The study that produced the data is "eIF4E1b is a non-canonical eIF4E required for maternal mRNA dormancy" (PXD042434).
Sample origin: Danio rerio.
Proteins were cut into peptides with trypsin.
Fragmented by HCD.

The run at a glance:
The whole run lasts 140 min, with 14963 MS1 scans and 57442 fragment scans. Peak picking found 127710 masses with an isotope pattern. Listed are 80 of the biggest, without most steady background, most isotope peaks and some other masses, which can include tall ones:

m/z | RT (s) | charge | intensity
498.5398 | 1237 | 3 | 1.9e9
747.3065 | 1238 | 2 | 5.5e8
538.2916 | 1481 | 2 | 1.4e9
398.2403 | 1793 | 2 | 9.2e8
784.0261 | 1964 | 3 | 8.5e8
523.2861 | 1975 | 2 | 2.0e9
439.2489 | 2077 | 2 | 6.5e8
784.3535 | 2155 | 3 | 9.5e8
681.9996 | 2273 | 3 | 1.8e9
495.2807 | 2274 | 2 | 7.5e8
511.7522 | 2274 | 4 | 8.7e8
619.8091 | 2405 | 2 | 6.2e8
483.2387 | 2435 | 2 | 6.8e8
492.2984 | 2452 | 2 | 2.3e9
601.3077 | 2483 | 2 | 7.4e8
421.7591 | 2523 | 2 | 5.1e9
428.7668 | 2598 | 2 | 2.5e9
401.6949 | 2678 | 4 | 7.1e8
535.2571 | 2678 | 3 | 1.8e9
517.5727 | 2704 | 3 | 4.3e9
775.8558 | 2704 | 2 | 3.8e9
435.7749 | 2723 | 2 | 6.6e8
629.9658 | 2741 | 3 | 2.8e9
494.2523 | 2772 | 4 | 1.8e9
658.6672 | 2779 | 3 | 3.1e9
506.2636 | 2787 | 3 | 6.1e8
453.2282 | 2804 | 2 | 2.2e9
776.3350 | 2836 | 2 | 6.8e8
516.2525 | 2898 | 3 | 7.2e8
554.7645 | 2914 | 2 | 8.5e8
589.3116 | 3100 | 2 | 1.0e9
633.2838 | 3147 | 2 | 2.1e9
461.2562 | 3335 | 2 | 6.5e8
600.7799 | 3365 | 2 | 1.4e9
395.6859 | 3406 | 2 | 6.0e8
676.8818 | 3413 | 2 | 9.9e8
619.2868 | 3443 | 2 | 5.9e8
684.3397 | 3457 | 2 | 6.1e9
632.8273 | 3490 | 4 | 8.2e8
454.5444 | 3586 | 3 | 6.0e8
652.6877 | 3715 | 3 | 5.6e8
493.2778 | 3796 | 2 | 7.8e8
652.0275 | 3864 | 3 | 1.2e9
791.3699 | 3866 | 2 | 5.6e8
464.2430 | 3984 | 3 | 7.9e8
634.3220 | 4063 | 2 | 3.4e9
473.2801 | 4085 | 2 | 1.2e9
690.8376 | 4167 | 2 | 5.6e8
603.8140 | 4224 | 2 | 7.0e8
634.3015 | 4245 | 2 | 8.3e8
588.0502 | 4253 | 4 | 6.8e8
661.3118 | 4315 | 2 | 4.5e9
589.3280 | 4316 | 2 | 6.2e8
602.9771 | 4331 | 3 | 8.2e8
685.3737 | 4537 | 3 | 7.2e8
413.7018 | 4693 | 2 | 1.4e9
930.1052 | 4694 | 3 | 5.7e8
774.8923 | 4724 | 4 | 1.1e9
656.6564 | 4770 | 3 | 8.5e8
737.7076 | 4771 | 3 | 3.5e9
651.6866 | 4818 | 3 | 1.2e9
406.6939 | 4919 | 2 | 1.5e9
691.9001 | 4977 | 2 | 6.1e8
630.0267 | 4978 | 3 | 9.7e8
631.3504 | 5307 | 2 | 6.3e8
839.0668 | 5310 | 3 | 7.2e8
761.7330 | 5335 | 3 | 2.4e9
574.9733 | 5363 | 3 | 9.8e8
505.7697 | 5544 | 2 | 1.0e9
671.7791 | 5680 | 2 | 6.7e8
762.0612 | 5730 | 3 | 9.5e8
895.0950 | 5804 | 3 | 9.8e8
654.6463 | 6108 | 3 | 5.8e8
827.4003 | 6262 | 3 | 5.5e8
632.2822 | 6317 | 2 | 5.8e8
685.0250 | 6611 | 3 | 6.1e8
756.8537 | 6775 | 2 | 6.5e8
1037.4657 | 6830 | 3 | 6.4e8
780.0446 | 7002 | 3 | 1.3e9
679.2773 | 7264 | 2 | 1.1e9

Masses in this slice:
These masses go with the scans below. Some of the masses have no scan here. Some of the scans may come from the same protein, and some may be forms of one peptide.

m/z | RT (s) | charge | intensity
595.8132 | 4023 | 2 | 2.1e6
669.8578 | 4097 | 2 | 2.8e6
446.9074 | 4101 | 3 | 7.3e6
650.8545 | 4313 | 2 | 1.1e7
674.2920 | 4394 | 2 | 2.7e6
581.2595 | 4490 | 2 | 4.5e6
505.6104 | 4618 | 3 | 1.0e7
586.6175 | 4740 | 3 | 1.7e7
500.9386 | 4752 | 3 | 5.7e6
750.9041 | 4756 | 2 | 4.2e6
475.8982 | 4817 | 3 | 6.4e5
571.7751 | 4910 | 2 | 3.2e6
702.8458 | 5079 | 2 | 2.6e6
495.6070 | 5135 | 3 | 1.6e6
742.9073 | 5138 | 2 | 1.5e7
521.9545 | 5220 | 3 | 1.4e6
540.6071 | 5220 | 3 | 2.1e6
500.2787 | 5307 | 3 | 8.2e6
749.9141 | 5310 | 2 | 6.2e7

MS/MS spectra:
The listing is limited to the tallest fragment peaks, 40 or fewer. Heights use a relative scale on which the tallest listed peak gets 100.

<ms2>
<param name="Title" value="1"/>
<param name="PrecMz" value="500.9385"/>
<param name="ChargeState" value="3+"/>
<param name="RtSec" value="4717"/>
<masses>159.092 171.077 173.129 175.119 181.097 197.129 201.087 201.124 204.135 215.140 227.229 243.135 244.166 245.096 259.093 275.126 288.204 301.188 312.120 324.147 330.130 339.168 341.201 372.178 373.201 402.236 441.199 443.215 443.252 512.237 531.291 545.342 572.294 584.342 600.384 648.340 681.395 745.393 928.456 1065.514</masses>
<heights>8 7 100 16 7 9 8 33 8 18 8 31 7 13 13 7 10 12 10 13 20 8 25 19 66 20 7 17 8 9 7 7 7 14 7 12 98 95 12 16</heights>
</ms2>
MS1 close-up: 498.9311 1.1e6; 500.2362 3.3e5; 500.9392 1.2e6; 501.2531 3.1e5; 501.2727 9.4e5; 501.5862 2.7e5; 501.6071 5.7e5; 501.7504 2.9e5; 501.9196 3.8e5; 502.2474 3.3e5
Possible sequences: {"SIIEEAIPM[+15.9949]VTGPK": 0.99}
Source protein: a variant or close relative of Vitellogenin 1 (vtg1, Q1LWN2)
What each peak is: 244.166 is y2, 301.188 is y3, 402.236 is y4, 648.340 is y6, 745.393 is y7, 373.201 is y7²⁺, 201.124 is b2, 443.252 is b4, 572.294 is b5, 584.342 is y6-CH4SO, 681.395 is y7-CH4SO, 341.201 is y7-CH4SO²⁺, 173.129 is a2, 201.087 is EA internal, 215.140 is IE-CO internal, 243.135 is IE internal, 245.096 is PM[+15.9949] internal, 259.093 is EE internal, 312.120 is EEA-H2O internal, 330.130 is EEA internal, 372.178 is IEE internal, 443.215 is IEEA internal

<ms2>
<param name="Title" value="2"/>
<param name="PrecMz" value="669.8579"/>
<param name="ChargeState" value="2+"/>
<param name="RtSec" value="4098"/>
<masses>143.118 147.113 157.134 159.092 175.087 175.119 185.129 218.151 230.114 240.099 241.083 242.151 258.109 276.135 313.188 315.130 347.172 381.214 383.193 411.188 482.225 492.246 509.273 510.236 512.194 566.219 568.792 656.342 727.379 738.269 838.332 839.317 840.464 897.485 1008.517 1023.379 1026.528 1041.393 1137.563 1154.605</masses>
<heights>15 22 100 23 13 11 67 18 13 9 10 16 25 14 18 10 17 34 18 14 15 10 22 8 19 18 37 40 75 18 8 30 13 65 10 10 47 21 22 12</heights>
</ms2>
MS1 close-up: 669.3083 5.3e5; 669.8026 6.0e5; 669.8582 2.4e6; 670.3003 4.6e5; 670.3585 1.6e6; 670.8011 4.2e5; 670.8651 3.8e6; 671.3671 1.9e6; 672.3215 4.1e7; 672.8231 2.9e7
Possible sequences: {"ALQEGIAFQYAK": 0.99}
Source protein: a variant or close relative of Vitellogenin 1 (vtg1, Q1LWN2)
What each peak is: 147.113 is y1, 218.151 is y2, 381.214 is y3, 509.273 is y4, 656.342 is y5, 727.379 is y6, 840.464 is y7, 897.485 is y8, 1026.528 is y9, 185.129 is b2, 313.188 is b3, 492.246 is y4-NH3, 1008.517 is y9-H2O, 1137.563 is y10-NH3, 568.792 is y10-H2O²⁺, 482.225 is b5-NH3, 157.134 is a2, 230.114 is QE-CO internal, 240.099 is QE-H2O internal, 242.151 is LQ internal, 258.109 is QE internal, 276.135 is FQ internal, 315.130 is QEG internal, 347.172 is AFQ internal, 510.236 is AFQY internal

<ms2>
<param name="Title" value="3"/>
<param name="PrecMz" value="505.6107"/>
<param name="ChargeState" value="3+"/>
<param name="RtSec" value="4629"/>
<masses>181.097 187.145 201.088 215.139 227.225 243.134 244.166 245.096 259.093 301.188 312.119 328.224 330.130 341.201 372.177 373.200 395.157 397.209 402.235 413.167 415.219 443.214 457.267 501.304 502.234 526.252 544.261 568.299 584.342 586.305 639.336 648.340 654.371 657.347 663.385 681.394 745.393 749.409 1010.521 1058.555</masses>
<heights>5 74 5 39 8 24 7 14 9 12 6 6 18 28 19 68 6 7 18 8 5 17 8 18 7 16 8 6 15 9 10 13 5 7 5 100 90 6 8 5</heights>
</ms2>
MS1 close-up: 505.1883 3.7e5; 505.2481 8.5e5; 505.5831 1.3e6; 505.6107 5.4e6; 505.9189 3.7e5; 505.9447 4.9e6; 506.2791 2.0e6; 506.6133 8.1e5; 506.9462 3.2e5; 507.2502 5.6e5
Possible sequences: {"TIIEEAIPM[+15.9949]VTGPK": 0.99}
Source protein: a variant or close relative of Vitellogenin 1 (vtg1, Q1LWN2)
What each peak is: 244.166 is y2, 301.188 is y3, 402.235 is y4, 501.304 is y5, 648.340 is y6, 745.393 is y7, 373.200 is y7²⁺, 1058.555 is y10, 215.139 is b2, 328.224 is b3, 457.267 is b4, 586.305 is b5, 657.347 is b6, 584.342 is y6-CH4SO, 681.394 is y7-CH4SO, 341.201 is y7-CH4SO²⁺, 568.299 is b5-H2O, 639.336 is b6-H2O, 187.145 is a2, 201.088 is EA internal, 243.134 is IE internal, 245.096 is PM[+15.9949] internal, 259.093 is EE internal, 312.119 is EEA-H2O internal, 330.130 is EEA internal, 372.177 is IEE internal, 443.214 is IEEA internal, 502.234 is PM[+15.9949]VTG internal

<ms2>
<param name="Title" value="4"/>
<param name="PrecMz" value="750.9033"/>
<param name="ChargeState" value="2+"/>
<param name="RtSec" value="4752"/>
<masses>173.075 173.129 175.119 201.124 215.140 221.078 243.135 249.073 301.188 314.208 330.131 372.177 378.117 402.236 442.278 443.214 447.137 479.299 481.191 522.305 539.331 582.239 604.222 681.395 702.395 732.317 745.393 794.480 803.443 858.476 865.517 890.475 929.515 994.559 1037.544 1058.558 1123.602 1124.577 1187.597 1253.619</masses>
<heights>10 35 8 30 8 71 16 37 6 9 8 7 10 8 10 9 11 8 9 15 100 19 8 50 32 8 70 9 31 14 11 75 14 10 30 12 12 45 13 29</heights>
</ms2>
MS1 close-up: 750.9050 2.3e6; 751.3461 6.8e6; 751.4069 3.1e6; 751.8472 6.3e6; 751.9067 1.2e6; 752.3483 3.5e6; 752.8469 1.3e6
Same neutral mass as scan 1, in a different charge state. Shared peaks include scan 1's b2, y3, y4 and y7.
Possible sequences: {"SIIEEAIPM[+15.9949]VTGPK": 0.90, "SIIEEAIP[+15.9949]MVTGPK": 0.05}
The fragments leave the site open.
Source protein: a variant or close relative of Vitellogenin 1 (vtg1, Q1LWN2)
What each peak is for the leading candidate: 301.188 is y3, 402.236 is y4, 745.393 is y7, 858.476 is y8, 929.515 is y9, 1058.558 is y10, 1187.597 is y11, 201.124 is b2, 314.208 is b3, 681.395 is y7-CH4SO, 794.480 is y8-CH4SO, 865.517 is y9-CH4SO, 994.559 is y10-CH4SO, 1123.602 is y11-CH4SO, 173.129 is a2, 330.131 is EEA internal, 372.177 is IEE internal, 443.214 is IEEA internal

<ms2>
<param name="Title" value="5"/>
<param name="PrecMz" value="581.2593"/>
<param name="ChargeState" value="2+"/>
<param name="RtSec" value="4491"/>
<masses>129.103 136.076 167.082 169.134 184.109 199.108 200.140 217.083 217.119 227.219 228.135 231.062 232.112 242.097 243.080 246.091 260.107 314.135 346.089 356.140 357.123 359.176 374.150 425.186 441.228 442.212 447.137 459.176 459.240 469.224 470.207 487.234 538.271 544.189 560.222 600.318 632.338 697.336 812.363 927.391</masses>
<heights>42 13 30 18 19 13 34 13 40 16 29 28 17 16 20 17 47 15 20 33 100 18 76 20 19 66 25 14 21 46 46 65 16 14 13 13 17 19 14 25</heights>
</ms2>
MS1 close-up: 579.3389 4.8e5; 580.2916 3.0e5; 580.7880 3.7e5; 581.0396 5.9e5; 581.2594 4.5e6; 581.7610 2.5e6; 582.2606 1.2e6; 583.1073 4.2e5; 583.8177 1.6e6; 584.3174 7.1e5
Possible sequences: {"QMNIIDDDTP": 0.99}
Source protein: a variant or close relative of Vitellogenin 1 (vtg1, Q1LWN2)
What each peak is: 217.119 is y2, 260.107 is b2, 374.150 is b3, 487.234 is b4, 600.318 is b5, 199.108 is y2-H2O, 314.135 is y3-H2O, 544.189 is y5-H2O, 242.097 is b2-H2O, 243.080 is b2-NH3, 356.140 is b3-H2O, 357.123 is b3-NH3, 469.224 is b4-H2O, 470.207 is b4-NH3, 697.336 is b6-H2O, 812.363 is b7-H2O, 927.391 is b8-H2O, 232.112 is a2, 459.240 is a4, 200.140 is NI-CO internal, 217.083 is DT internal, 228.135 is NI internal, 231.062 is DD internal, 246.091 is MN internal, 346.089 is DDD internal, 359.176 is MNI internal, 447.137 is DDDT internal, 459.176 is IDDD internal

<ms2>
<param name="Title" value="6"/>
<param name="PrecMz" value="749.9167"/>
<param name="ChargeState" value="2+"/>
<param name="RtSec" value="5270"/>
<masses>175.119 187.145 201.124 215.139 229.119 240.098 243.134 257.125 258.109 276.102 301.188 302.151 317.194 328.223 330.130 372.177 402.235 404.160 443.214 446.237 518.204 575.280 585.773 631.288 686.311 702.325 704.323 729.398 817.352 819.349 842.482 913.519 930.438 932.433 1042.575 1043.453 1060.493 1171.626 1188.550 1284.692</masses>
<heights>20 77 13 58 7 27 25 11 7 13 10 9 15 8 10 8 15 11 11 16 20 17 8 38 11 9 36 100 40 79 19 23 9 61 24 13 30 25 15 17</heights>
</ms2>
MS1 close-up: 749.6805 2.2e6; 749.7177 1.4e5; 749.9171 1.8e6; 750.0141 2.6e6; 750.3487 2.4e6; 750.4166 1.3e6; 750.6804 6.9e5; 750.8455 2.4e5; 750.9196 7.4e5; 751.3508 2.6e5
Compared with scan 3, the neutral mass is about 15.99 Da lighter. Shared peaks include scan 3's b2, b3, y3 and y4. Moved by the same mass: scan 3's y7 to 729.398.
Possible sequences: {"TIIEEAIPMVTGPK": 0.99}
Source protein: a variant or close relative of Vitellogenin 1 (vtg1, Q1LWN2)
What each peak is: 301.188 is y3, 402.235 is y4, 729.398 is y7, 842.482 is y8, 913.519 is y9, 1284.692 is y12, 215.139 is b2, 328.223 is b3, 187.145 is a2, 330.130 is EEA internal, 372.177 is IEE internal, 443.214 is IEEA internal

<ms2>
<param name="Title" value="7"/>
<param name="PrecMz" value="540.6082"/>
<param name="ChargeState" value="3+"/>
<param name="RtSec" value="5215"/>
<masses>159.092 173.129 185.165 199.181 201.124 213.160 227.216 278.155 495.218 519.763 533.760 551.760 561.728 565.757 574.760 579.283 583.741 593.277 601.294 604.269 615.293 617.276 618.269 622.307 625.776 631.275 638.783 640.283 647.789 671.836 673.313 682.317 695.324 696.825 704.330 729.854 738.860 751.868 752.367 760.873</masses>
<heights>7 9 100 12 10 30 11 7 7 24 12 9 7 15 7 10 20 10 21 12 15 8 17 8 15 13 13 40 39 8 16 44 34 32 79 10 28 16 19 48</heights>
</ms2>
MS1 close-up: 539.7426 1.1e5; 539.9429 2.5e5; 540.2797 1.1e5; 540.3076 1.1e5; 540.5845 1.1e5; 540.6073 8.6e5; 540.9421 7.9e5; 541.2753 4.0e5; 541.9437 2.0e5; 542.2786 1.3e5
Possible sequences: {"VLLSAVTENTYLMK with a calcium ion in place of two protons (+37.947 Da) (unlocalised)": 0.40}
Source protein: a variant or close relative of Vitellogenin 1 (vtg1, Q1LWN2), if the peptide is right
What each peak is: 278.155 is y2, 604.269 is y10²⁺, 647.789 is y11²⁺, 704.330 is y12²⁺, 760.873 is y13²⁺, 213.160 is b2, 752.367 is y6-NH3, 638.783 is y11-H2O²⁺, 695.324 is y12-H2O²⁺, 751.868 is y13-H2O²⁺, 185.165 is a2, 173.129 is LS-CO internal, 201.124 is LS internal

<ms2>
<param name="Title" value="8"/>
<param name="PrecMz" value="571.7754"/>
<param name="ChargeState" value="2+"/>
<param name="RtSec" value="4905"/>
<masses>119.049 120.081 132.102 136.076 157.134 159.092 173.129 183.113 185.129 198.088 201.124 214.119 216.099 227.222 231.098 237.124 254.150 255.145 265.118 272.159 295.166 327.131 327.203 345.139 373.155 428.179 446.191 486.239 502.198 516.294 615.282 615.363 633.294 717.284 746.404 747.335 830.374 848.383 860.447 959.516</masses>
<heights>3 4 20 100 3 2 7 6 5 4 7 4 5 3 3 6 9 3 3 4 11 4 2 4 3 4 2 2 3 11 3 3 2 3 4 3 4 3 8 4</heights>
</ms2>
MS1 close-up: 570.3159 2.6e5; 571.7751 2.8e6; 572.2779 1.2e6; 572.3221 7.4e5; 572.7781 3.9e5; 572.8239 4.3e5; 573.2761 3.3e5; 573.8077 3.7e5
Possible sequences: {"LSAMTENTYL": 0.99}
Source protein: a variant or close relative of Vitellogenin 1 (vtg1, Q1LWN2)
What each peak is: 132.102 is y1, 295.166 is y2, 201.124 is b2, 272.159 is b3, 633.294 is b6, 747.335 is b7, 848.383 is b8, 183.113 is b2-H2O, 254.150 is b3-H2O, 486.239 is b5-H2O, 615.282 is b6-H2O, 830.374 is b8-H2O, 173.129 is a2, 198.088 is NT-H2O internal, 216.099 is NT internal, 231.098 is TE internal, 237.124 is TY-CO internal, 265.118 is TY internal, 327.131 is TEN-H2O internal, 345.139 is TEN internal, 446.191 is TENT internal, 136.076 is imm. Y

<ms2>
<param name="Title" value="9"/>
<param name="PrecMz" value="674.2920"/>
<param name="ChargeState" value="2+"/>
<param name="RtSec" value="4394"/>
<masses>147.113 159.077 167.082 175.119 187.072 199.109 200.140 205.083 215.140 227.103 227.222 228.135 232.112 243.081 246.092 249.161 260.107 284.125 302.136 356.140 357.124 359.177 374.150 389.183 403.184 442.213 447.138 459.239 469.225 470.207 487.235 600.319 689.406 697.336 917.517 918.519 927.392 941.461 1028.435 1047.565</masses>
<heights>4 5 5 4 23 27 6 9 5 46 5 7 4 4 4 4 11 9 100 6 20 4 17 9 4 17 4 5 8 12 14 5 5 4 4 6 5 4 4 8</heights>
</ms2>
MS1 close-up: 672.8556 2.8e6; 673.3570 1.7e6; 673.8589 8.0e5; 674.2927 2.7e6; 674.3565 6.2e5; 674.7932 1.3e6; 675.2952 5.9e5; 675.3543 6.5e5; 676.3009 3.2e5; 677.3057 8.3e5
Compared with scan 5, the neutral mass is about 186.07 Da heavier. Recurring here: that scan's b2, b3, b4 and b5. Moved by the same mass: that scan's y2 to 403.184 (y4 here).
Possible sequences: {"QMNIIDDDTPEG": 0.99}
Source protein: a variant or close relative of Vitellogenin 1 (vtg1, Q1LWN2)
What each peak is: 205.083 is y2, 302.136 is y3, 403.184 is y4, 260.107 is b2, 374.150 is b3, 487.235 is b4, 600.319 is b5, 187.072 is y2-H2O, 284.125 is y3-H2O, 243.081 is b2-NH3, 356.140 is b3-H2O, 357.124 is b3-NH3, 469.225 is b4-H2O, 470.207 is b4-NH3, 697.336 is b6-H2O, 927.392 is b8-H2O, 1028.435 is b9-H2O, 232.112 is a2, 459.239 is a4, 199.109 is TP internal, 200.140 is NI-CO internal, 227.103 is PE internal, 228.135 is NI internal, 246.092 is MN internal, 359.177 is MNI internal, 447.138 is DDDT internal

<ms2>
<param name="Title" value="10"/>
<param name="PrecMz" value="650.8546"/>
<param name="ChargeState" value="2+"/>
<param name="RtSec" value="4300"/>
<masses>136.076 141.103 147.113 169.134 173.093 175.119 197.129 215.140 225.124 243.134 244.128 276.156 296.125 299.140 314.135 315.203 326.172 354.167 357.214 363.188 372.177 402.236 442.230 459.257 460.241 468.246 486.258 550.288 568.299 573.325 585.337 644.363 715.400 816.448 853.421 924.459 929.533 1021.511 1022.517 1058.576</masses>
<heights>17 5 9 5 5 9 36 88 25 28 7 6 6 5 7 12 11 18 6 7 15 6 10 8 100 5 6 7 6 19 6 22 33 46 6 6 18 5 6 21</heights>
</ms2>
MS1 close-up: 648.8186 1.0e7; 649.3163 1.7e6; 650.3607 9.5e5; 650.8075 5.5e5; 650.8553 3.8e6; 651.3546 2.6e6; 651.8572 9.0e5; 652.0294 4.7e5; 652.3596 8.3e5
Possible sequences: {"EIELTAALPSQ[+0.9840]K": 0.99}
Source protein: a variant or close relative of Vitellogenin 1 (vtg1, Q1LWN2)
What each peak is: 147.113 is y1, 276.156 is y2, 363.188 is y3, 460.241 is y4, 573.325 is y5, 644.363 is y6, 715.400 is y7, 816.448 is y8, 929.533 is y9, 1058.576 is y10, 243.134 is b2, 372.177 is b3, 442.230 is y4-H2O, 225.124 is b2-H2O, 354.167 is b3-H2O, 568.299 is b5-H2O, 215.140 is a2, 173.093 is TA internal, 244.128 is TAA internal, 296.125 is PSQ[+0.9840]-H2O internal, 314.135 is PSQ[+0.9840] internal, 357.214 is LTAA internal

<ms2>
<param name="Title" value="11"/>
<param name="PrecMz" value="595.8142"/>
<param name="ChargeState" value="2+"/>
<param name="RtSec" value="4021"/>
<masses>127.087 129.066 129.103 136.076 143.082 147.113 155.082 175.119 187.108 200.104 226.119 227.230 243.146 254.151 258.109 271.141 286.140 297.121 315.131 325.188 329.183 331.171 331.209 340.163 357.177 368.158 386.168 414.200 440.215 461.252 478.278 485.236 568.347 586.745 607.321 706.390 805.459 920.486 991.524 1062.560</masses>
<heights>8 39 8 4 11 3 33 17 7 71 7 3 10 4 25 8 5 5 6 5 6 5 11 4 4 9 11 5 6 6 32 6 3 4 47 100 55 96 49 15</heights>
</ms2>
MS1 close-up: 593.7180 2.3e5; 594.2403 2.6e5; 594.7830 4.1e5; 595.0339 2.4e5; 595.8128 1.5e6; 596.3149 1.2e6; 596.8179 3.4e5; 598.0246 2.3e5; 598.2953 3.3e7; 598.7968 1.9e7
Possible sequences: {"GAAADVVEFGVR": 0.99}
Source protein: a variant or close relative of Vitellogenin 1 (vtg1, Q1LWN2)
What each peak is: 175.119 is y1, 331.209 is y3, 478.278 is y4, 607.321 is y5, 706.390 is y6, 805.459 is y7, 920.486 is y8, 991.524 is y9, 1062.560 is y10, 129.066 is b2, 200.104 is b3, 271.141 is b4, 386.168 is b5, 485.236 is b6, 461.252 is y4-NH3, 368.158 is b5-H2O, 243.146 is a4, 143.082 is AA internal, 258.109 is AAD internal, 286.140 is ADV internal, 357.177 is AADV internal

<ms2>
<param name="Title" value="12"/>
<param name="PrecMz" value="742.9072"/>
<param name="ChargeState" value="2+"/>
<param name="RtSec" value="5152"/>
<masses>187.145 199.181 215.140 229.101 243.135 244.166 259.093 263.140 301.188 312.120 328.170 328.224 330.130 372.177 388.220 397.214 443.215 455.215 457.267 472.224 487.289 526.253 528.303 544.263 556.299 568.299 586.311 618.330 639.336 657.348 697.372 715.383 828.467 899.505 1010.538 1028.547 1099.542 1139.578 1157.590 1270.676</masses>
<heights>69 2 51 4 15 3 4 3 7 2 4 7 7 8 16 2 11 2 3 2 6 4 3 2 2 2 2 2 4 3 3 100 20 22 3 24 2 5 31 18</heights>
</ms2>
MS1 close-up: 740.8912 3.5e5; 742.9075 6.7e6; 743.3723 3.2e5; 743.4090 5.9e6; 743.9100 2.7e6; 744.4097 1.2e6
Possible sequences: {"TIIEEAIPMVSGPK": 0.99}
Source protein: a variant or close relative of Vitellogenin 1 (vtg1, Q1LWN2)
What each peak is: 244.166 is y2, 301.188 is y3, 388.220 is y4, 487.289 is y5, 618.330 is y6, 715.383 is y7, 828.467 is y8, 899.505 is y9, 1028.547 is y10, 1157.590 is y11, 1270.676 is y12, 215.140 is b2, 328.224 is b3, 457.267 is b4, 586.311 is b5, 657.348 is b6, 697.372 is y7-H2O, 1010.538 is y10-H2O, 1139.578 is y11-H2O, 568.299 is b5-H2O, 639.336 is b6-H2O, 187.145 is a2, 229.101 is PM internal, 243.135 is IE internal, 259.093 is EE internal, 312.120 is EEA-H2O internal, 328.170 is PMV internal, 330.130 is EEA internal, 372.177 is IEE internal, 443.215 is IEEA internal, 472.224 is PMVSG internal

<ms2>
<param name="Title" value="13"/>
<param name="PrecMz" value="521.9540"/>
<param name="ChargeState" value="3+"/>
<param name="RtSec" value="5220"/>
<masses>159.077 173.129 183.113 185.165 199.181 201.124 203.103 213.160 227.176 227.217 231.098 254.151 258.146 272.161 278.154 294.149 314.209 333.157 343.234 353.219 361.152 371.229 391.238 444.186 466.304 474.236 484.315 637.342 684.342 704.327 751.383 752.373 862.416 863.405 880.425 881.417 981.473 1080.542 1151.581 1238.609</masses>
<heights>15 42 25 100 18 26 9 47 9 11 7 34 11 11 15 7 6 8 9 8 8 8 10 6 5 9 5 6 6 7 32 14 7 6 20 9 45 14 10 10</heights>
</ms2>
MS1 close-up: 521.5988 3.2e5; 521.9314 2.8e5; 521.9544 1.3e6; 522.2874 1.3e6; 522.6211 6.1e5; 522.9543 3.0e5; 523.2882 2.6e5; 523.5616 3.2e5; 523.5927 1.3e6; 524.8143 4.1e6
Possible sequences: {"VLLSAVTENT[-18.0106]YLMK": 0.85}
Source protein: a variant or close relative of Vitellogenin 1 (vtg1, Q1LWN2)
What each peak is: 278.154 is y2, 391.238 is y3, 637.342 is y5, 751.383 is y6, 880.425 is y7, 981.473 is y8, 1080.542 is y9, 1151.581 is y10, 1238.609 is y11, 213.160 is b2, 484.315 is b5, 862.416 is y7-H2O, 863.405 is y7-NH3, 466.304 is b5-H2O, 185.165 is a2, 159.077 is SA internal, 173.129 is LS-CO internal, 183.113 is LS-H2O internal, 199.181 is LL-CO internal, 201.124 is LS internal, 203.103 is TE-CO internal, 227.176 is LL internal, 231.098 is TE internal, 254.151 is LSA-H2O internal, 258.146 is SAV internal, 272.161 is LSA internal, 314.209 is LLS internal, 361.152 is NT[-18.0106]Y internal, 371.229 is LSAV internal, 474.236 is NT[-18.0106]YL internal

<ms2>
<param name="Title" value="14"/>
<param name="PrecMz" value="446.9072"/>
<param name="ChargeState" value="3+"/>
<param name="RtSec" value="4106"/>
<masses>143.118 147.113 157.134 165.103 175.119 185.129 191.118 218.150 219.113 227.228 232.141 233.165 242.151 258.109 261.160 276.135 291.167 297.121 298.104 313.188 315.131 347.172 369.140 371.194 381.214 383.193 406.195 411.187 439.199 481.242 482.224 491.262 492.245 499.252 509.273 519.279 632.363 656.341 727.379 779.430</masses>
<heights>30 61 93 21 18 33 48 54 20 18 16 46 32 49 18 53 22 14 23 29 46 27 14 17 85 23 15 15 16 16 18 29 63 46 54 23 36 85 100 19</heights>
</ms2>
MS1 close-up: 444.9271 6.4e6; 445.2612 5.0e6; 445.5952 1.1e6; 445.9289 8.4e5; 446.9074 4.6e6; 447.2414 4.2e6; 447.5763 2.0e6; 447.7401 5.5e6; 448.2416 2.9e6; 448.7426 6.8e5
The same neutral mass as scan 2, in a different charge state and at about the same time. Recurring here: that scan's b2, b3, y1, y2, y3, y4, y5 and y6.
Possible sequences: {"ALQEGIAFQYAK": 0.99}
Source protein: a variant or close relative of Vitellogenin 1 (vtg1, Q1LWN2)
What each peak is: 147.113 is y1, 218.150 is y2, 381.214 is y3, 509.273 is y4, 656.341 is y5, 727.379 is y6, 185.129 is b2, 313.188 is b3, 499.252 is b5, 491.262 is y4-H2O, 492.245 is y4-NH3, 481.242 is b5-H2O, 482.224 is b5-NH3, 157.134 is a2, 191.118 is AF-CO internal, 219.113 is AF internal, 242.151 is LQ internal, 258.109 is QE internal, 276.135 is FQ internal, 297.121 is QEG-H2O internal, 315.131 is QEG internal, 347.172 is AFQ internal, 371.194 is LQE internal, 439.199 is FQY internal

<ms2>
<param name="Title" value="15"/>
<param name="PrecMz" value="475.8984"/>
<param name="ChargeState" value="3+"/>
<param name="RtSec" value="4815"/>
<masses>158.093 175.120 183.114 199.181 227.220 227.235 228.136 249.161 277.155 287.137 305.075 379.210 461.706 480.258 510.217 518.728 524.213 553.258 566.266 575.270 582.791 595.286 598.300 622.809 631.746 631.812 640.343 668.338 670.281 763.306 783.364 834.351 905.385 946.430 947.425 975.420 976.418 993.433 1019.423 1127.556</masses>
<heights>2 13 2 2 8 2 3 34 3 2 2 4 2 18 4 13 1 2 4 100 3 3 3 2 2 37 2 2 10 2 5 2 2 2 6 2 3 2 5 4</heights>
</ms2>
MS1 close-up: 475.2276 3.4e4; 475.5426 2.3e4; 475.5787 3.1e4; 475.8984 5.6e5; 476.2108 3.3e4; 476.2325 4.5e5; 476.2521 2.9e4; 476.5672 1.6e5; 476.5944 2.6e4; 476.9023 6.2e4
Possible sequences: unassigned

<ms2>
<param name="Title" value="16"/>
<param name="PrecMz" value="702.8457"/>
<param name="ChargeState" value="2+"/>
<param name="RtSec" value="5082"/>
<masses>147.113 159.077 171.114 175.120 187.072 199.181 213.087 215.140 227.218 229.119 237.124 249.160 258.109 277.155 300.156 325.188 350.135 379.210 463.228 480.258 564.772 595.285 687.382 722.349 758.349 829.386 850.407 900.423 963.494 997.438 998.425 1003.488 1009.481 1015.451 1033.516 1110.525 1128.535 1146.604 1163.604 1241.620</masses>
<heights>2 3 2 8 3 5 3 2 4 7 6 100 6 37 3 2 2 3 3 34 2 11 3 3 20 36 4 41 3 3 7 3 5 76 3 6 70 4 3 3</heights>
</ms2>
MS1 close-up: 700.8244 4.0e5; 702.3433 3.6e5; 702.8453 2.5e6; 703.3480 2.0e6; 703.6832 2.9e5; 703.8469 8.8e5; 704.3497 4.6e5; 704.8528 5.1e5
Possible sequences: {"YILN[+0.9840]AAYDTGFR": 0.99}
Source protein: a variant or close relative of Vitellogenin 1 (vtg1, Q1LWN2)
What each peak is: 175.120 is y1, 379.210 is y3, 480.258 is y4, 595.285 is y5, 758.349 is y6, 829.386 is y7, 900.423 is y8, 1015.451 is y9, 1128.535 is y10, 564.772 is y10²⁺, 1241.620 is y11, 277.155 is b2, 463.228 is y4-NH3, 997.438 is y9-H2O, 998.425 is y9-NH3, 1110.525 is y10-H2O, 249.160 is a2, 159.077 is TG internal, 187.072 is N[+0.9840]A internal, 229.119 is LN[+0.9840] internal, 258.109 is N[+0.9840]AA internal, 300.156 is LN[+0.9840]A internal, 350.135 is AYD internal

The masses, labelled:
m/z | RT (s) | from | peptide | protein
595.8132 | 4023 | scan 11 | GAAADVVEFGVR | a variant or close relative of vtg1
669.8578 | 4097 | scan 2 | ALQEGIAFQYAK | a variant or close relative of vtg1
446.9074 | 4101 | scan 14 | ALQEGIAFQYAK | a variant or close relative of vtg1
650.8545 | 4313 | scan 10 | EIELTAALPSQ[+0.9840]K | a variant or close relative of vtg1
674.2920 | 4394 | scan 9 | QMNIIDDDTPEG | a variant or close relative of vtg1
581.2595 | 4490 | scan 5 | QMNIIDDDTP | a variant or close relative of vtg1
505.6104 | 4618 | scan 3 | TIIEEAIPM[+15.9949]VTGPK | a variant or close relative of vtg1
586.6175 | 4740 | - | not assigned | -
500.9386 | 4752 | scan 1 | SIIEEAIPM[+15.9949]VTGPK | a variant or close relative of vtg1
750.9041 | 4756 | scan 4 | SIIEEAIPM[+15.9949]VTGPK (site uncertain) | a variant or close relative of vtg1
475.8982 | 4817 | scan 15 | not assigned | -
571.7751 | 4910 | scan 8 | LSAMTENTYL | a variant or close relative of vtg1
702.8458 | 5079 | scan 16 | YILN[+0.9840]AAYDTGFR | a variant or close relative of vtg1
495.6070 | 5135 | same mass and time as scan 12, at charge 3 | TIIEEAIPMVSGPK | a variant or close relative of vtg1
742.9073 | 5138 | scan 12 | TIIEEAIPMVSGPK | a variant or close relative of vtg1
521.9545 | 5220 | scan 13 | VLLSAVTENT[-18.0106]YLMK | a variant or close relative of vtg1
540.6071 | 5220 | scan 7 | VLLSAVTENTYLMK + a calcium ion in place of two protons (+37.947 Da) (site open) (only a guess) | a variant or close relative of vtg1, if the peptide is right
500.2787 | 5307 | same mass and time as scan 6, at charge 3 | TIIEEAIPMVTGPK | a variant or close relative of vtg1
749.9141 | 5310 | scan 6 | TIIEEAIPMVTGPK | a variant or close relative of vtg1

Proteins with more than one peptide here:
- Scans 1, 2, 3, 4, 5, 6, 8, 9, 10, 11, 12, 13, 14 and 16: 11 peptides of Vitellogenin 1 (vtg1, Q1LWN2) or of its close relatives. Scan 7 may belong here too.